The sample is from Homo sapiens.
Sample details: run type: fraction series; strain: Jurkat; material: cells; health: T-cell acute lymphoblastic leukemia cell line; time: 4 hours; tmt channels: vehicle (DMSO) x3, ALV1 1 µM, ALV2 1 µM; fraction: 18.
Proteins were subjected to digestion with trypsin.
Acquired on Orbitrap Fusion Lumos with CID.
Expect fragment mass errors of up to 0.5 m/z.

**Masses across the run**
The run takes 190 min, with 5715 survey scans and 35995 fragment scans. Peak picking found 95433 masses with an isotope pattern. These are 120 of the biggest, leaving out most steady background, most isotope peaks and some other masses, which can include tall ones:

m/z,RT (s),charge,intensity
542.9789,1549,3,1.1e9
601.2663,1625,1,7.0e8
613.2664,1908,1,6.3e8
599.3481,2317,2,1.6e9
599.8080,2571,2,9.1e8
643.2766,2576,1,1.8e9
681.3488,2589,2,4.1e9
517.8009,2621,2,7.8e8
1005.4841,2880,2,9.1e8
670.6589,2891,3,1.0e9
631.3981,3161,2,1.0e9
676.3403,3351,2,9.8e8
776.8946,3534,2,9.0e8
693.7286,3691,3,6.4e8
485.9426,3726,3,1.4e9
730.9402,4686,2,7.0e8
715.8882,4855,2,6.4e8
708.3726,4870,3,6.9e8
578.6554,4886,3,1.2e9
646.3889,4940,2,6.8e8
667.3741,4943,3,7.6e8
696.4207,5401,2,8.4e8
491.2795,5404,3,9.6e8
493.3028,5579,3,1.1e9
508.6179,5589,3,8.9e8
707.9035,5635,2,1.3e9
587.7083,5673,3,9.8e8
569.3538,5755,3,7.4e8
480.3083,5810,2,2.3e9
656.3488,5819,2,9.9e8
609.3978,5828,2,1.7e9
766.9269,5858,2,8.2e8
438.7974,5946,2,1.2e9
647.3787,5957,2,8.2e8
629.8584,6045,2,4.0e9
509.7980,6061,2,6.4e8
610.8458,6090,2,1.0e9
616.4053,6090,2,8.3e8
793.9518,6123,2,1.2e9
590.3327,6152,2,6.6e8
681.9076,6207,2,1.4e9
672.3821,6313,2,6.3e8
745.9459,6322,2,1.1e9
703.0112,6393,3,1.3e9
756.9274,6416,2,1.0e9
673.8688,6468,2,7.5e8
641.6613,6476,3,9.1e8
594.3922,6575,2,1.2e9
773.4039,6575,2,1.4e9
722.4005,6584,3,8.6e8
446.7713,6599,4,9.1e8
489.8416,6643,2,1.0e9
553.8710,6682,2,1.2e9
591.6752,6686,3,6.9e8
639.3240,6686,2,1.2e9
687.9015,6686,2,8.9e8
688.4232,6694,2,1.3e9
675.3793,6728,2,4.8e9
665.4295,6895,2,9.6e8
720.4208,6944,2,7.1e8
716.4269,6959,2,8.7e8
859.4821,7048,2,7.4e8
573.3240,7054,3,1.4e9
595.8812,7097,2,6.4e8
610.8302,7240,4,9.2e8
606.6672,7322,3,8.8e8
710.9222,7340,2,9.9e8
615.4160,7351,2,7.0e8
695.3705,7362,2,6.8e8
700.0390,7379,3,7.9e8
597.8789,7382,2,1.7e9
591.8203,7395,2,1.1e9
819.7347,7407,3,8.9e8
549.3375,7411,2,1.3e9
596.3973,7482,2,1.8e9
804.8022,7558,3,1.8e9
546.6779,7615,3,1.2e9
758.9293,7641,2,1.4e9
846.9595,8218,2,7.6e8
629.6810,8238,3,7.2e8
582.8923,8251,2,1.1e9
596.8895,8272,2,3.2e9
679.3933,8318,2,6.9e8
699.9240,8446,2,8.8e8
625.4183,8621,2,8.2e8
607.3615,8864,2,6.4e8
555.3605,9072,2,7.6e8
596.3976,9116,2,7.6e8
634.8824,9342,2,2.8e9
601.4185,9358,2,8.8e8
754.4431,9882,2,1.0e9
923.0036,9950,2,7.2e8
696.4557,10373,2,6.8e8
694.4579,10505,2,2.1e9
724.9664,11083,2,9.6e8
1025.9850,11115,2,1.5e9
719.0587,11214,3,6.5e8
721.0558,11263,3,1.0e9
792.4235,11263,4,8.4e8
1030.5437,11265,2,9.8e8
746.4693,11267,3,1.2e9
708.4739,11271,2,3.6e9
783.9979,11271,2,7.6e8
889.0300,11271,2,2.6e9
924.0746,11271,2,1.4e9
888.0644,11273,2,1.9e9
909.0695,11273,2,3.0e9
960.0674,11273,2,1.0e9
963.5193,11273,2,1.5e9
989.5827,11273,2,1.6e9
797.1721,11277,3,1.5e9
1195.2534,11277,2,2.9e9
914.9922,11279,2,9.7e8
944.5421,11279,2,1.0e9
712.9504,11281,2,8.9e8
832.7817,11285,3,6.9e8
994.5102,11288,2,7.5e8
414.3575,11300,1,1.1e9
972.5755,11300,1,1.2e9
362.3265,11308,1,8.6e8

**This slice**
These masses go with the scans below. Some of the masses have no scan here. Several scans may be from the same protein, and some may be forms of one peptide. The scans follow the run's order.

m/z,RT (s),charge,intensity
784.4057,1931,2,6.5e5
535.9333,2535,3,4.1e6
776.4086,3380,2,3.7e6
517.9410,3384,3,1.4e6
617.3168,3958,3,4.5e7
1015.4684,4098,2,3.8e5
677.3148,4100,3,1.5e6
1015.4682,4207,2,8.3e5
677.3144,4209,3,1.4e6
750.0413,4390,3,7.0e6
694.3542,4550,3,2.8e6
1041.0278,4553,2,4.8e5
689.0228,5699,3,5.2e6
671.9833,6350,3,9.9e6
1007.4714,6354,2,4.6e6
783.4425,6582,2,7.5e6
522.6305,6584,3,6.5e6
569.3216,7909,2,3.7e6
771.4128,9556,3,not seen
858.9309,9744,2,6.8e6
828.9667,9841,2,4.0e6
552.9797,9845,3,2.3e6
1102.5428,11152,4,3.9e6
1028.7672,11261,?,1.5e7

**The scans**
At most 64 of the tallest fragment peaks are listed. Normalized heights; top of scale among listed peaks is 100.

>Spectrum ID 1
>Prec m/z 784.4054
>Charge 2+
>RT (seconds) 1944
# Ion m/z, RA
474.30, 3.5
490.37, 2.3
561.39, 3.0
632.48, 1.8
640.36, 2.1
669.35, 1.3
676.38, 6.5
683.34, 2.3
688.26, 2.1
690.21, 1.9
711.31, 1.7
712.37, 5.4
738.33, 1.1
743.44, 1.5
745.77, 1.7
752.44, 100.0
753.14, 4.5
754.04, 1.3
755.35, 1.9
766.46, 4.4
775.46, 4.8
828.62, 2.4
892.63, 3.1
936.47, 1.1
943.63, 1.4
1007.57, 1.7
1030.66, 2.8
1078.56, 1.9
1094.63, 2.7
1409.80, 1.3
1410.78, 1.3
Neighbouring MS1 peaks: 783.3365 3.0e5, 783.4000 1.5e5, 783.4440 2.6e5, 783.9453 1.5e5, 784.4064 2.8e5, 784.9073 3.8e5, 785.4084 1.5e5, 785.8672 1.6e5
Top hit: (tmt)-EDSDM(ox)LAAGGK(tmt)
Confidence: high, 90%
Source protein: Reticulon-4 (RTN4, Q9NQC3)
Identified fragments:
474.30  b2
490.37  y3
676.38  b4
775.46  precursor-H2O++
892.63  y7
936.47  b6
1078.56  b8
1094.63  y9

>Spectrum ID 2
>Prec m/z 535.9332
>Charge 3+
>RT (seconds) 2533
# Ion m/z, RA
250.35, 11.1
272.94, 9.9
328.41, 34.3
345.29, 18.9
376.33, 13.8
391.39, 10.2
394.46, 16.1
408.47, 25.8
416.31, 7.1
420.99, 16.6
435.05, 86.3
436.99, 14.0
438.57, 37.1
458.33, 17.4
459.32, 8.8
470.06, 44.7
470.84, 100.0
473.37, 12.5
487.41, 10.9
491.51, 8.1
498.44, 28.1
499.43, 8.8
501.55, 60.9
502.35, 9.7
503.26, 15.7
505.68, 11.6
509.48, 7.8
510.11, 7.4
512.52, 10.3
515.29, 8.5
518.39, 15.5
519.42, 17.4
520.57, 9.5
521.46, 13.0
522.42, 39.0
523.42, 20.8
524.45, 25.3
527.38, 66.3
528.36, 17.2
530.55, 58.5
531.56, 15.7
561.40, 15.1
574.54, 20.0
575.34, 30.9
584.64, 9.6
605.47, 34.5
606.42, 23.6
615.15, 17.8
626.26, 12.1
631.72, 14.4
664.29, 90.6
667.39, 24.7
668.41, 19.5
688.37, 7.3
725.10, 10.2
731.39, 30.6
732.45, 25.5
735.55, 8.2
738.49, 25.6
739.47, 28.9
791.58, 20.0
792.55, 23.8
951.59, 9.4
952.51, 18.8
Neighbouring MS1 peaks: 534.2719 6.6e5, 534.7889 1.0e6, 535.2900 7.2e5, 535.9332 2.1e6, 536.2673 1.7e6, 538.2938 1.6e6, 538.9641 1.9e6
Top hit: (tmt)-C(cam)HQC(cam)GEFIIGR
Confidence: very high, 98%
Source protein: LIM and senescent cell antigen-like-containing domain protein 1 (LIMS1, P48059) (or a close relative)
Identified fragments:
328.41  b3++
345.29  y3
408.47  b4++
436.99  b5++
458.33  y4
501.55  b6++
509.48  b2-H2O
527.38  b2
528.36  b2 M+1
605.47  y5
631.72  b8++
791.58  y7
951.59  y8

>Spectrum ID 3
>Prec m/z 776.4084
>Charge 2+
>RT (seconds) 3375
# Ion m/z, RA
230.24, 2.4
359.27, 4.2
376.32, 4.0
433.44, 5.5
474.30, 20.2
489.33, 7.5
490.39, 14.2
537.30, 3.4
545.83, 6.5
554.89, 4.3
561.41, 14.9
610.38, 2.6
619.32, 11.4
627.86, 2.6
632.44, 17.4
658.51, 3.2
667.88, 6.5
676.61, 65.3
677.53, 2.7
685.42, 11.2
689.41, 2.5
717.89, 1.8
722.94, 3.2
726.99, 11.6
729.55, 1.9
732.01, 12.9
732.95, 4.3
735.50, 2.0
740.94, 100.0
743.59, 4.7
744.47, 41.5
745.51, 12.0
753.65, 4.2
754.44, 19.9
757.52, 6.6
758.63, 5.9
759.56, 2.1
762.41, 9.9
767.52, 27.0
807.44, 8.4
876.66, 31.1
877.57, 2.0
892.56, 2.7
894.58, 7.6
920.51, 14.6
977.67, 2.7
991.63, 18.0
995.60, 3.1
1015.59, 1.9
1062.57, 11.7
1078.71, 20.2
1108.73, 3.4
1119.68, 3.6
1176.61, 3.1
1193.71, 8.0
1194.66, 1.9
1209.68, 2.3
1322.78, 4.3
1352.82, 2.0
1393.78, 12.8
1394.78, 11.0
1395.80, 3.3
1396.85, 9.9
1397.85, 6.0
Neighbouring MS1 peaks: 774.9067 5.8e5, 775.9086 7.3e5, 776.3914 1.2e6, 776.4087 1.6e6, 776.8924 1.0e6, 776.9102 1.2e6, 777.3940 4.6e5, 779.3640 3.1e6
Compared with scan 1, this peptide measures about 15.99 Da lighter. The peaks in common include that scan's b2, b4 and y3. Moved by the same mass: that scan's b6 to 920.51, b8 to 1062.57, y7 to 876.66, y9 to 1078.71.
Top hit: (tmt)-EDSDMLAAGGK(tmt)
Confidence: very high, 99%
Source protein: Reticulon-4 (RTN4, Q9NQC3)
Identified fragments:
359.27  b1
376.32  y1
433.44  y2
474.30  b2
490.39  y3
561.41  y4 or b3
632.44  y5
658.51  b4-H2O
676.61  b4
677.53  b4 M+1
767.52  precursor-H2O++
807.44  b5
876.66  y7
877.57  y7 M+1
892.56  a6
920.51  b6
991.63  y8
1062.57  b8
1078.71  y9
1119.68  b9
1176.61  b10
1193.71  y10
1194.66  y10 M+1

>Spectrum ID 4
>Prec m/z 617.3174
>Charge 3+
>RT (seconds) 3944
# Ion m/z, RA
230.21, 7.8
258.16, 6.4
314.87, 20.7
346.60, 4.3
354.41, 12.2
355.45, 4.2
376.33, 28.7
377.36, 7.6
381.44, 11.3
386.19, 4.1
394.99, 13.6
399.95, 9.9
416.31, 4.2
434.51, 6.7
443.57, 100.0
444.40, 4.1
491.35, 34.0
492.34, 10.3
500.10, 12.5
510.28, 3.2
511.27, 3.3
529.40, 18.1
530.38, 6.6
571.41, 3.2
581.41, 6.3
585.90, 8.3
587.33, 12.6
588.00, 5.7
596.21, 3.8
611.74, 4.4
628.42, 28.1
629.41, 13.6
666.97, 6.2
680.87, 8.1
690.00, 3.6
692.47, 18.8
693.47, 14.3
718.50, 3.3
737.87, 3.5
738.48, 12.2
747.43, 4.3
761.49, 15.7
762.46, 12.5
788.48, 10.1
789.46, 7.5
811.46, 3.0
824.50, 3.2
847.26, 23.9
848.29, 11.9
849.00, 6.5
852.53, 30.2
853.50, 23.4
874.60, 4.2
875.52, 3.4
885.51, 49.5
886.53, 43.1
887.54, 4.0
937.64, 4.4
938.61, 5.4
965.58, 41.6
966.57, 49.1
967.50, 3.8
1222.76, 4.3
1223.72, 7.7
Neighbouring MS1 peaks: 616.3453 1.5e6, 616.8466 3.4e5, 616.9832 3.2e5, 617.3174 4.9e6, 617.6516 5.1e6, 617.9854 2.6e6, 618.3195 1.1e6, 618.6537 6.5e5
Top hit: (tmt)-GELYC(cam)LPC(cam)HDK(tmt)
Confidence: very high, 99%
Source protein: LIM and senescent cell antigen-like-containing domain protein 1 (LIMS1, P48059) (or a close relative)
Identified fragments:
314.87  y3++
376.33  y1
377.36  y1 M+1
394.99  y4++
416.31  b2
443.57  y5++
491.35  y2
492.34  y2 M+1
500.10  y6++
529.40  b3
530.38  b3 M+1
628.42  y3
629.41  y3 M+1
692.47  b4
737.87  b10++
788.48  y4
852.53  b5
885.51  y5
965.58  b6
1222.76  b8

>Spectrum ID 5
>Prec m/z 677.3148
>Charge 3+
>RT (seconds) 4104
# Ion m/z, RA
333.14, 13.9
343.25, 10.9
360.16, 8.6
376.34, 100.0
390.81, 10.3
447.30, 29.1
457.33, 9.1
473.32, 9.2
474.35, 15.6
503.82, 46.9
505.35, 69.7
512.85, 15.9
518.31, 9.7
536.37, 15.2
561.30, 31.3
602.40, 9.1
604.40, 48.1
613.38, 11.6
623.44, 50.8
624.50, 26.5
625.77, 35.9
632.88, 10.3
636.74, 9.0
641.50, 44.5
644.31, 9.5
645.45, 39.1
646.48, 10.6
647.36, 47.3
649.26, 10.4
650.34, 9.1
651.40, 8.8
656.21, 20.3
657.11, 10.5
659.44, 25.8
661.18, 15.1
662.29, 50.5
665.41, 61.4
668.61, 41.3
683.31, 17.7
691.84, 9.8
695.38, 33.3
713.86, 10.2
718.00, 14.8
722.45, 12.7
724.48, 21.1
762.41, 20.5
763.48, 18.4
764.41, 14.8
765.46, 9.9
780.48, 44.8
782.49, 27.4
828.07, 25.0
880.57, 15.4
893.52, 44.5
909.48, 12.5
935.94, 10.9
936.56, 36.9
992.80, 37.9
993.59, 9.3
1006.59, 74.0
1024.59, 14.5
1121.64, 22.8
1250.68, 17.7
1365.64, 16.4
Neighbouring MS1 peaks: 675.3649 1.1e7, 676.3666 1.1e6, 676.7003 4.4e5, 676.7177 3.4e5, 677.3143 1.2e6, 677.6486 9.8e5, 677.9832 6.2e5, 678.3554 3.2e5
Top hit: (tmt)-NLM(ox)C(cam)ELDEDC(cam)EK(tmt)
Confidence: very high, 99%
Source protein: Serine/threonine-protein kinase greatwall (MASTL, Q96GX5)
Identified fragments:
376.34  y1
390.81  y4++
457.33  b2
503.82  b6++
505.35  y2
512.85  y6++
561.30  b7++
604.40  b3
625.77  b8++
647.36  y3-H2O
665.41  y3
683.31  b9++
713.86  y9++
762.41  y4-H2O
780.48  y4
828.07  b11++
893.52  b5
909.48  y5
1006.59  b6
1024.59  y6
1121.64  b7
1250.68  b8
1365.64  b9

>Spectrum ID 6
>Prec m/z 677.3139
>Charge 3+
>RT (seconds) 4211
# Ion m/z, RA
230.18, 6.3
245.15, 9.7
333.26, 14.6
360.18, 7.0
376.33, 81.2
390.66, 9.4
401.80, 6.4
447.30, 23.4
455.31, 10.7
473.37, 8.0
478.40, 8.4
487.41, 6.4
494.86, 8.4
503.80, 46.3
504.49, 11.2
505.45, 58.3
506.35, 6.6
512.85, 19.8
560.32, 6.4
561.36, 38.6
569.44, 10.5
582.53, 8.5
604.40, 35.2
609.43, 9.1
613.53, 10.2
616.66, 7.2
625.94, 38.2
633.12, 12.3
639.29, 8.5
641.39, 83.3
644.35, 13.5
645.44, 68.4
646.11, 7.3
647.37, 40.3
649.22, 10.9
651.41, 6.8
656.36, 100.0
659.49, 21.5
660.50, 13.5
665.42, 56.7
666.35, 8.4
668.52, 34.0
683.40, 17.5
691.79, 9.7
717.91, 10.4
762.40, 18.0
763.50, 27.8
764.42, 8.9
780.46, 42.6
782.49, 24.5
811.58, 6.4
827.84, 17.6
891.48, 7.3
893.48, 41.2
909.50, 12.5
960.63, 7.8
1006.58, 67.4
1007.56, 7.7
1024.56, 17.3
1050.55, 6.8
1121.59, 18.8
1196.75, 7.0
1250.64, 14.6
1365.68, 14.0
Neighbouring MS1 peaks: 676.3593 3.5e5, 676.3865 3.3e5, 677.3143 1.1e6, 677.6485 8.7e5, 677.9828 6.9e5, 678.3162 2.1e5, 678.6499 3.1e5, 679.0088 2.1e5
Same precursor as scan 5, but 2 min later. The peaks in common include scan 5's y1, y2, y3, y4, y4++, y5, y6 and y6++.
Top hit: (tmt)-NLM(ox)C(cam)ELDEDC(cam)EK(tmt)
Confidence: very high, 99%
Source protein: Serine/threonine-protein kinase greatwall (MASTL, Q96GX5)
Identified fragments:
333.26  y3++
376.33  y1
390.66  y4++
447.30  b5++
455.31  y5++
487.41  y2-H2O
494.86  b6-H2O++
503.80  b6++
505.45  y2
506.35  y2 M+1
512.85  y6++
560.32  y7-H2O++
561.36  b7++
569.44  y7++
604.40  b3
625.94  b8++
647.37  y3-H2O
665.42  y3
666.35  y3 M+1
683.40  b9++
762.40  y4-H2O
763.50  b10++ or y4-NH3
780.46  y4
827.84  b11++
891.48  y5-H2O
893.48  b5
909.50  y5
1006.58  b6
1007.56  b6 M+1
1024.56  y6
1121.59  b7
1250.64  b8
1365.68  b9

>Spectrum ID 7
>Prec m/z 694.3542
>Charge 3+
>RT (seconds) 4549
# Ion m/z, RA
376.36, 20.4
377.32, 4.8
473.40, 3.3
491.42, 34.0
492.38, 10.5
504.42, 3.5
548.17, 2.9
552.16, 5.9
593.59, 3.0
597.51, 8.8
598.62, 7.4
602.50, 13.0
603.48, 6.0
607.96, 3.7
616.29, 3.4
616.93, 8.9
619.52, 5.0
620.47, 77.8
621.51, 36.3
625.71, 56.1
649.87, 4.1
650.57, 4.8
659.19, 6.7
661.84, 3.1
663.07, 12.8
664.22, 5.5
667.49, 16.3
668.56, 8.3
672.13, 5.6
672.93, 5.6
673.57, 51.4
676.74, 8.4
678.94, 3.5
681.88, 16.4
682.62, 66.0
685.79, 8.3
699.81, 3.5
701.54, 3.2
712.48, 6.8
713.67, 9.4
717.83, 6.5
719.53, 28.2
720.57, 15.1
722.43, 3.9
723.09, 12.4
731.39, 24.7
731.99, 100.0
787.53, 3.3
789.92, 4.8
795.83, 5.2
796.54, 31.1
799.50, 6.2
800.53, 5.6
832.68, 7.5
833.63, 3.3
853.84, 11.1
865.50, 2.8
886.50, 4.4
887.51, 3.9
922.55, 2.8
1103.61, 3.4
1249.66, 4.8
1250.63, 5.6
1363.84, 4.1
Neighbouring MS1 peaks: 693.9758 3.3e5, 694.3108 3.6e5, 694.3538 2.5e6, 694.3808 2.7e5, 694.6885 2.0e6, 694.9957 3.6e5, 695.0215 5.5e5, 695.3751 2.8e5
Top hit: (tmt)-GPNVDSSTDM(ox)LVEDK(tmt)
Confidence: very high, 99%
Source protein: Phosphatidylinositol-3,5-bisphosphate 3-phosphatase MTMR3 (MTMR3, Q13615)
Identified fragments:
376.36  y1
377.32  y1 M+1
473.40  y2-H2O
491.42  y2
492.38  y2 M+1
597.51  b4
602.50  y3-H2O
620.47  y3
621.51  y3 M+1
625.71  b10++
681.88  b11++
685.79  y10++
701.54  y4-H2O
712.48  b5
719.53  y4
720.57  y4 M+1
722.43  b12-H2O++
731.39  b12++
799.50  b6
832.68  y5
833.63  y5 M+1
853.84  b14++
886.50  b7
1249.66  b10

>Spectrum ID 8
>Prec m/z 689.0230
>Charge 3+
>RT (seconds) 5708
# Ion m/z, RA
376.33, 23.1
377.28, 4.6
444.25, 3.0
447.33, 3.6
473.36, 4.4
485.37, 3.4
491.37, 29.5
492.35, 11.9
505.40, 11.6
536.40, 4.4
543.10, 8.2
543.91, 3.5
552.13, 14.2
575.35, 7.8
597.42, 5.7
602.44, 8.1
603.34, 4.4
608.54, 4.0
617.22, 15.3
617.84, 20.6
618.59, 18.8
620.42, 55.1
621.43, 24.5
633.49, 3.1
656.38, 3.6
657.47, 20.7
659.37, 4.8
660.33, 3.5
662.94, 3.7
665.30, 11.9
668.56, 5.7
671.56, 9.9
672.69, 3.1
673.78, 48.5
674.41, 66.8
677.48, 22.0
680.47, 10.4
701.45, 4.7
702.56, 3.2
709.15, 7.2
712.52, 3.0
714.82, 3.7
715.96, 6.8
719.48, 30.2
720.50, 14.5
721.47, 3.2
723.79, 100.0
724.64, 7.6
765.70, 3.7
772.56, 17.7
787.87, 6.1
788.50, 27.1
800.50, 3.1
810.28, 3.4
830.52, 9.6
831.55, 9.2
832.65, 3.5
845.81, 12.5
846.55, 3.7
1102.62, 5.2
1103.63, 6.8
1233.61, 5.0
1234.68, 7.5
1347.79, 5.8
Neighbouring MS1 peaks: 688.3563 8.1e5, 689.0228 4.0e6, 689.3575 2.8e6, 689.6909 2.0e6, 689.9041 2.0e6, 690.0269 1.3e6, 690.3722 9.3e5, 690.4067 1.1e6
Compared with scan 7, this peptide measures about 15.99 Da lighter. The peaks in common include that scan's b4, b5, y1, y2, y3 and y4. Moved by the same mass, divided by the ion's charge: scan 7's b10 to 1233.61, b10++ to 617.22, b11++ to 673.78, b12++ to 723.79, b14++ to 845.81.
Top hit: (tmt)-GPNVDSSTDMLVEDK(tmt)
Confidence: very high, 99%
Source protein: Phosphatidylinositol-3,5-bisphosphate 3-phosphatase MTMR3 (MTMR3, Q13615)
Identified fragments:
376.33  y1
377.28  y1 M+1
473.36  y2-H2O
485.37  b8-H2O++
491.37  y2
492.35  y2 M+1
543.10  b9-H2O++
552.13  b9++
597.42  b4
602.44  y3-H2O
617.22  b10++
620.42  y3
621.43  y3 M+1
673.78  b11++
677.48  y10++
701.45  y4-H2O
712.52  b5
719.48  y4
720.50  y4 M+1
723.79  b12++
845.81  b14++
1102.62  b9
1233.61  b10

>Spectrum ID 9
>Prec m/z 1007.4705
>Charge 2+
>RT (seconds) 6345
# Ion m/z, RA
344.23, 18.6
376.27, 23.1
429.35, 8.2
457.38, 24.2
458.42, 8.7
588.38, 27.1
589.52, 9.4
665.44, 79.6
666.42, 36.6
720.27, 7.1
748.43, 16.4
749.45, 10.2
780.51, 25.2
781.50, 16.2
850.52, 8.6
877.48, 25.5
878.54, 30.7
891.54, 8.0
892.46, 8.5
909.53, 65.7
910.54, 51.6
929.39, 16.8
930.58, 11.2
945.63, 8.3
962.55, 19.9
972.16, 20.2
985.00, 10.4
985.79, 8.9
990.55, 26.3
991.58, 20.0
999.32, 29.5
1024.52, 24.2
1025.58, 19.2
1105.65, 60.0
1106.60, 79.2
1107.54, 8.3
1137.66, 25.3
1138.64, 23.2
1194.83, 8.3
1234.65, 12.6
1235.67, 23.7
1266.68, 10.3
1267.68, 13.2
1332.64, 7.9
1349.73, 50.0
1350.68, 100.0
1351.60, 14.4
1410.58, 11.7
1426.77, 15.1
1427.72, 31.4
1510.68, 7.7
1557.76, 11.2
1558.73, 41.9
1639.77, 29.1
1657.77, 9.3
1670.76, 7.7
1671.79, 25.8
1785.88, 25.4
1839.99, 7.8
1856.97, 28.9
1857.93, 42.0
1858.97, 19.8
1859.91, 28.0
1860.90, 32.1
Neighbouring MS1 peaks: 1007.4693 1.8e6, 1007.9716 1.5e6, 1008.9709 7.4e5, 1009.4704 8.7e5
Against scan 6, the neutral mass is about 15.99 Da lighter. Shared peaks include scan 6's y1, y3, y4, y5 and y6. Moved by the same mass: scan 6's b3 to 588.38, b5 to 877.48, b6 to 990.55, b7 to 1105.65, b8 to 1234.65.
Top hit: (tmt)-NLMC(cam)ELDEDC(cam)EK(tmt)
Confidence: very high, 99%
Source protein: Serine/threonine-protein kinase greatwall (MASTL, Q96GX5)
Identified fragments:
344.23  b1
376.27  y1
429.35  a2
457.38  b2
458.42  b2 M+1
588.38  b3
589.52  b3 M+1
665.44  y3
666.42  y3 M+1
720.27  a4
748.43  b4
749.45  b4 M+1
780.51  y4
781.50  y4 M+1
877.48  b5
891.54  y5-H2O
892.46  y5-NH3
909.53  y5
962.55  a6
990.55  b6
991.58  b6 M+1
1024.52  y6
1025.58  y6 M+1
1105.65  b7
1137.66  y7
1234.65  b8
1266.68  y8
1332.64  b9-NH3
1349.73  b9
1426.77  y9
1557.76  y10
1670.76  y11

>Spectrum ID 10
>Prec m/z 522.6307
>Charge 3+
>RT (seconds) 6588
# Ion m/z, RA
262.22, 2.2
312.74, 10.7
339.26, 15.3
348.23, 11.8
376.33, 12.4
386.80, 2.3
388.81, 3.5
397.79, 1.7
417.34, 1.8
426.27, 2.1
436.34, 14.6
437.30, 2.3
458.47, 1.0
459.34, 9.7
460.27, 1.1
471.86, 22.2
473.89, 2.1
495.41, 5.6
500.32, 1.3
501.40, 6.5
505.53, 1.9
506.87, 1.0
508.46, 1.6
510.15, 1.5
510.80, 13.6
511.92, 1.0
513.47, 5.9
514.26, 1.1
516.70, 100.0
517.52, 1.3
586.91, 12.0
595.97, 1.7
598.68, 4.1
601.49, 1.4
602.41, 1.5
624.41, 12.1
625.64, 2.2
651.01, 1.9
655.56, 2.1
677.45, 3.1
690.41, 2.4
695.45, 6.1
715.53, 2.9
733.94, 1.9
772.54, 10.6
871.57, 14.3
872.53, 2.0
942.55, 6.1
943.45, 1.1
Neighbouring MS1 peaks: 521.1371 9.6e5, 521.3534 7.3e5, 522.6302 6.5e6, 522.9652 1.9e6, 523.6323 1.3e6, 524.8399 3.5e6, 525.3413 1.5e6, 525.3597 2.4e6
Top hit: (tmt)-AWDIGVATM(ox)K(tmt)
Confidence: very high, 99%
Source protein: Peptidyl-prolyl cis-trans isomerase FKBP5 (FKBP5, Q13451)
Identified fragments:
262.22  y2++
312.74  y3++
348.23  y4++
376.33  y1
386.80  b5++
388.81  y5-H2O++
426.27  y6++
436.34  b6++
459.34  a2
471.86  b7++
473.89  y7-H2O++
513.47  b8-H2O++
516.70  precursor-H2O+++
586.91  b9-H2O++
624.41  y3
677.45  y4-H2O
695.45  y4
715.53  b4
772.54  b5
871.57  b6
872.53  b6 M+1
942.55  b7
943.45  b7 M+1

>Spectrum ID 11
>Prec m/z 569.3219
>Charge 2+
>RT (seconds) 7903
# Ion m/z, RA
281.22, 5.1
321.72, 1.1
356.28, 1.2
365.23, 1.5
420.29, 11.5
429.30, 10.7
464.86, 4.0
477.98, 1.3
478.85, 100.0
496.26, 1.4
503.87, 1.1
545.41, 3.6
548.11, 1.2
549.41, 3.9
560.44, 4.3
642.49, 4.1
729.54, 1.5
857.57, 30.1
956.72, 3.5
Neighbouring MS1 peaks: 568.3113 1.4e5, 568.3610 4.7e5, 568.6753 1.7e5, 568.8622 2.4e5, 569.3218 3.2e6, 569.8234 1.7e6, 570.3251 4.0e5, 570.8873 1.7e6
Top hit: (tmt)-IADISQVY
Confidence: very high, 99%
Source protein: Proteasome subunit alpha type-6 (PSMA6, P60900)
Identified fragments:
281.22  y2
560.44  precursor-H2O++
642.49  b4
729.54  b5
857.57  b6
956.72  b7

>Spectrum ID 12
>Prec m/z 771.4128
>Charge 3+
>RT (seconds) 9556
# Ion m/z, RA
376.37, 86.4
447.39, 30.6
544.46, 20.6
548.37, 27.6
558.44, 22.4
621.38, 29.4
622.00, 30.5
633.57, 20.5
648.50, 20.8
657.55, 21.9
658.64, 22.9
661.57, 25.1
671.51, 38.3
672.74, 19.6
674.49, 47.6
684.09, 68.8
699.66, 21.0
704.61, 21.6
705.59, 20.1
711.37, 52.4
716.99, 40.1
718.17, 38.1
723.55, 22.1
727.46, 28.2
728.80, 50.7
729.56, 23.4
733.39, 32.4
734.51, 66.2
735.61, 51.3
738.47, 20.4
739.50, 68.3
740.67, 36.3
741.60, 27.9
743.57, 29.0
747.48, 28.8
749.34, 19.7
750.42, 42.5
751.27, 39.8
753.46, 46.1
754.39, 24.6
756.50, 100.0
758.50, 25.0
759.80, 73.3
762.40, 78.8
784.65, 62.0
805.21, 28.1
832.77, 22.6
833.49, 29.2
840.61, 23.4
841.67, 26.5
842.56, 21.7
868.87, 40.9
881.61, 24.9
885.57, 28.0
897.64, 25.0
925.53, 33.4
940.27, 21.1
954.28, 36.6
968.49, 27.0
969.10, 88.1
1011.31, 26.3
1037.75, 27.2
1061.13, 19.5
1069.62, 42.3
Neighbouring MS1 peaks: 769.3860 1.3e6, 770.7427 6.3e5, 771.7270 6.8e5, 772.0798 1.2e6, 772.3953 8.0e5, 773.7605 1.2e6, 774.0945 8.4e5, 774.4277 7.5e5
Top hit: unassigned

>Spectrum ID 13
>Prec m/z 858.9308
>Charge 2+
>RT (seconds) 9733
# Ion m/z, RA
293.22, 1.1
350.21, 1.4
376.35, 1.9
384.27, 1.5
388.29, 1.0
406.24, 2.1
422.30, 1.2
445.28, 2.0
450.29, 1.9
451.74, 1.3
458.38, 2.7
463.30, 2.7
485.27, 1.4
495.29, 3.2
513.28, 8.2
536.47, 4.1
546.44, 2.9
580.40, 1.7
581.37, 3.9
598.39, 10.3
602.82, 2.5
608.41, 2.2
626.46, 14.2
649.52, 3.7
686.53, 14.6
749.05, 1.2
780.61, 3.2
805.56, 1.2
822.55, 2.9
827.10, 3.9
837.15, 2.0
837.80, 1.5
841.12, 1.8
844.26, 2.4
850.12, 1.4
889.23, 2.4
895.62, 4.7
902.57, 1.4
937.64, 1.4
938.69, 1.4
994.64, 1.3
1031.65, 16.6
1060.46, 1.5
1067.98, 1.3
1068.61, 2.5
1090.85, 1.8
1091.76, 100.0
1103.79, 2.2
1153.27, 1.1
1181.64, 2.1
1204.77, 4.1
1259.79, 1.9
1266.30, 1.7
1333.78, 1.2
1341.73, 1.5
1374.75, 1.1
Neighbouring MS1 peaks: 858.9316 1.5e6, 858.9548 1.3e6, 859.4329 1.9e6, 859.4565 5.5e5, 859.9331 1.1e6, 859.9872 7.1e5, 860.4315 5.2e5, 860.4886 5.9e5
Top hit: YGYEIPVDMLC(cam)K(tmt)
Confidence: very high, 99%
Source protein: Proteasome subunit alpha type-6 (PSMA6, P60900)
Identified fragments:
495.29  b4-H2O
513.28  b4
536.47  y2
546.44  y7++
598.39  a5
608.41  b5-H2O
626.46  b5
649.52  y3
780.61  y4
822.55  b7
895.62  y5
1068.61  b9
1091.76  y7
1181.64  b10
1204.77  y8
1341.73  b11

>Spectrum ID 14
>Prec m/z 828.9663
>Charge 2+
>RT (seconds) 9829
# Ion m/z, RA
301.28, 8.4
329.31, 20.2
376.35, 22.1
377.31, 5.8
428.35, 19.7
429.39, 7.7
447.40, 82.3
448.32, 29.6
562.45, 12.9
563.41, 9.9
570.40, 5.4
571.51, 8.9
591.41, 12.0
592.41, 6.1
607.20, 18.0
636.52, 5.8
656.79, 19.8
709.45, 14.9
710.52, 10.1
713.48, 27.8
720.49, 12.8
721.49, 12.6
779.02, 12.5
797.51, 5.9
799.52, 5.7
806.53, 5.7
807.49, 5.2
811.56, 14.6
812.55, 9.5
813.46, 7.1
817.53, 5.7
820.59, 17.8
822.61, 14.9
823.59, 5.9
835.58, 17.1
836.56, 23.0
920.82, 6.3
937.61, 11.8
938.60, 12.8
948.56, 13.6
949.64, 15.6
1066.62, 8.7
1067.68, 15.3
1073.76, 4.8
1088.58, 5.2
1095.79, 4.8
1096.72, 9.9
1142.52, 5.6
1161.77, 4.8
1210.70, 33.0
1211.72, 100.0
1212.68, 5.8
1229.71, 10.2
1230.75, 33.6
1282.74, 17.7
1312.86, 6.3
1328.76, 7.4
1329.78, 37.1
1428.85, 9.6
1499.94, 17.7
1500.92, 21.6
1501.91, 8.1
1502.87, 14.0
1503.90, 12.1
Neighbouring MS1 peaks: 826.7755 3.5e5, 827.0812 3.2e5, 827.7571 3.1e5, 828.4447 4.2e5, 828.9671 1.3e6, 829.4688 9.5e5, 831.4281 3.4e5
Top hit: (tmt)-VVYEDIFDAK(tmt)
Confidence: very high, 99%
Source protein: Splicing factor 3B subunit 6 (SF3B6, Q9Y3B4)
Identified fragments:
301.28  a1
329.31  b1
376.35  y1
377.31  y1 M+1
428.35  b2
447.40  y2
448.32  y2 M+1
562.45  y3
591.41  b3
592.41  b3 M+1
709.45  y4
720.49  b4
817.53  b5-H2O
822.61  y5
823.59  y5 M+1
835.58  b5
937.61  y6
948.56  b6
1066.62  y7
1067.68  a7
1095.79  b7
1210.70  b8
1211.72  y8-H2O
1229.71  y8
1328.76  y9

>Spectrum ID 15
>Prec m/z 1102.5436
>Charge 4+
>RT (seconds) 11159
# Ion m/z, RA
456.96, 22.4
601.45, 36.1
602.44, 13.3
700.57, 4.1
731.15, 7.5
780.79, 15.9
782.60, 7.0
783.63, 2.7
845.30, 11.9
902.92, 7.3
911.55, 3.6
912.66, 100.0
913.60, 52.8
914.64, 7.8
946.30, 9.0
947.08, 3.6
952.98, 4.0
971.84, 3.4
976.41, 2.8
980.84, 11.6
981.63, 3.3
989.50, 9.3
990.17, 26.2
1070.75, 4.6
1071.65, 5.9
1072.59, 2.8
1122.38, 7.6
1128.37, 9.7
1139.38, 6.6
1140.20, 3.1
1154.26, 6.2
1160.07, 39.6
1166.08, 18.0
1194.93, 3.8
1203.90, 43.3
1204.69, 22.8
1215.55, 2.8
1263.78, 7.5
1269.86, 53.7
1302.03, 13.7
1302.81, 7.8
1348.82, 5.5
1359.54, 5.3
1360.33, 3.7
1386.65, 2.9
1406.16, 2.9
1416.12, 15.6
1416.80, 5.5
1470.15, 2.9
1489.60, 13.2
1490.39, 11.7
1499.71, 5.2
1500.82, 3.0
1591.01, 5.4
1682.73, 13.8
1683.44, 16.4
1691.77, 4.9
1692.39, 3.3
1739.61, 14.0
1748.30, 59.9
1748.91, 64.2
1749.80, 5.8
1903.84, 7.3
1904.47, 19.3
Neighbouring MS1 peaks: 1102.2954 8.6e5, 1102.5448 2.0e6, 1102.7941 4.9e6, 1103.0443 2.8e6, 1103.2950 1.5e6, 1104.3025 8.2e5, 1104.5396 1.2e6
Top hit: (tmt)-VEQPVPDHSELVEDSSPDSEPVDLFSDDSIPDVPQK(tmt) at M+1
Confidence: low, 50%
Competing matches: (tmt)-VEQ(deam)PVPDHSELVEDSSPDSEPVDLFSDDSIPDVPQK(tmt) (low, 50%)
Source protein: Reticulon-4 (RTN4, Q9NQC3)
Identified fragments for the leading candidate:
456.96  y6++
601.45  y3
602.44  y3 M+1
700.57  y4
731.15  b11++
780.79  b12++
782.60  b5
783.63  b5 M+1
845.30  b13++
912.66  y6
913.60  y6 M+1
946.30  b15++
980.84  b16-H2O++
989.50  b16++
1139.38  b19++
1203.90  b20++
1302.03  b22++ or y22++
1416.12  b24++
1489.60  b25++
1682.73  b29-H2O++ or b29-NH3++
1748.30  b30++

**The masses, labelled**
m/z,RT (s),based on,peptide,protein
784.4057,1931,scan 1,(tmt)-EDSDM(ox)LAAGGK(tmt),RTN4
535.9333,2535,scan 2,(tmt)-C(cam)HQC(cam)GEFIIGR,LIMS1 (or a close relative)
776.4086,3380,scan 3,(tmt)-EDSDMLAAGGK(tmt),RTN4
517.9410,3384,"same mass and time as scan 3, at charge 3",(tmt)-EDSDMLAAGGK(tmt),RTN4
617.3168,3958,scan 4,(tmt)-GELYC(cam)LPC(cam)HDK(tmt),LIMS1 (or a close relative)
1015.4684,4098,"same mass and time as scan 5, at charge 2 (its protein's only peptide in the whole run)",(tmt)-NLM(ox)C(cam)ELDEDC(cam)EK(tmt),MASTL (rests on one peptide)
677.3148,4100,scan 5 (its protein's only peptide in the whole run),(tmt)-NLM(ox)C(cam)ELDEDC(cam)EK(tmt),MASTL (rests on one peptide)
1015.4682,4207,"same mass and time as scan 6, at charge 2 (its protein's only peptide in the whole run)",(tmt)-NLM(ox)C(cam)ELDEDC(cam)EK(tmt),MASTL (rests on one peptide)
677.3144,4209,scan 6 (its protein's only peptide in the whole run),(tmt)-NLM(ox)C(cam)ELDEDC(cam)EK(tmt),MASTL (rests on one peptide)
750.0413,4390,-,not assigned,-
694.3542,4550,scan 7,(tmt)-GPNVDSSTDM(ox)LVEDK(tmt),MTMR3
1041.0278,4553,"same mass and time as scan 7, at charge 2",(tmt)-GPNVDSSTDM(ox)LVEDK(tmt),MTMR3
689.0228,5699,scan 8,(tmt)-GPNVDSSTDMLVEDK(tmt),MTMR3
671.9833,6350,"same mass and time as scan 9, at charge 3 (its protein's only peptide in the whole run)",(tmt)-NLMC(cam)ELDEDC(cam)EK(tmt),MASTL (rests on one peptide)
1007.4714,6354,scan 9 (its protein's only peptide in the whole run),(tmt)-NLMC(cam)ELDEDC(cam)EK(tmt),MASTL (rests on one peptide)
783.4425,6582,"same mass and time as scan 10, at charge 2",(tmt)-AWDIGVATM(ox)K(tmt),FKBP5
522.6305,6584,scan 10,(tmt)-AWDIGVATM(ox)K(tmt),FKBP5
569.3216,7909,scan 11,(tmt)-IADISQVY,PSMA6
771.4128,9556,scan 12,not assigned,-
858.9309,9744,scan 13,YGYEIPVDMLC(cam)K(tmt),PSMA6
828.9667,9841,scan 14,(tmt)-VVYEDIFDAK(tmt),SF3B6
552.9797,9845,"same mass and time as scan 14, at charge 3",(tmt)-VVYEDIFDAK(tmt),SF3B6
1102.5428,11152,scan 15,(tmt)-VEQPVPDHSELVEDSSPDSEPVDLFSDDSIPDVPQK(tmt) at M+1 (uncertain),RTN4
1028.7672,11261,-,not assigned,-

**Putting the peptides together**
- Scans 1, 3 and 15: 2 peptides of Reticulon-4 (RTN4, Q9NQC3). These scans cover residues 401-411 and 724-759 of its 1192 residues.
- Scans 2 and 4: 2 peptides of LIM and senescent cell antigen-like-containing domain protein 1 (LIMS1, P48059). These scans cover residues 71-81 and 177-187 of its 325 residues. Each could also come from a close relative.
- Scans 11 and 13: 2 peptides of Proteasome subunit alpha type-6 (PSMA6, P60900). These scans cover residues 105-116 and 118-125 of its 246 residues.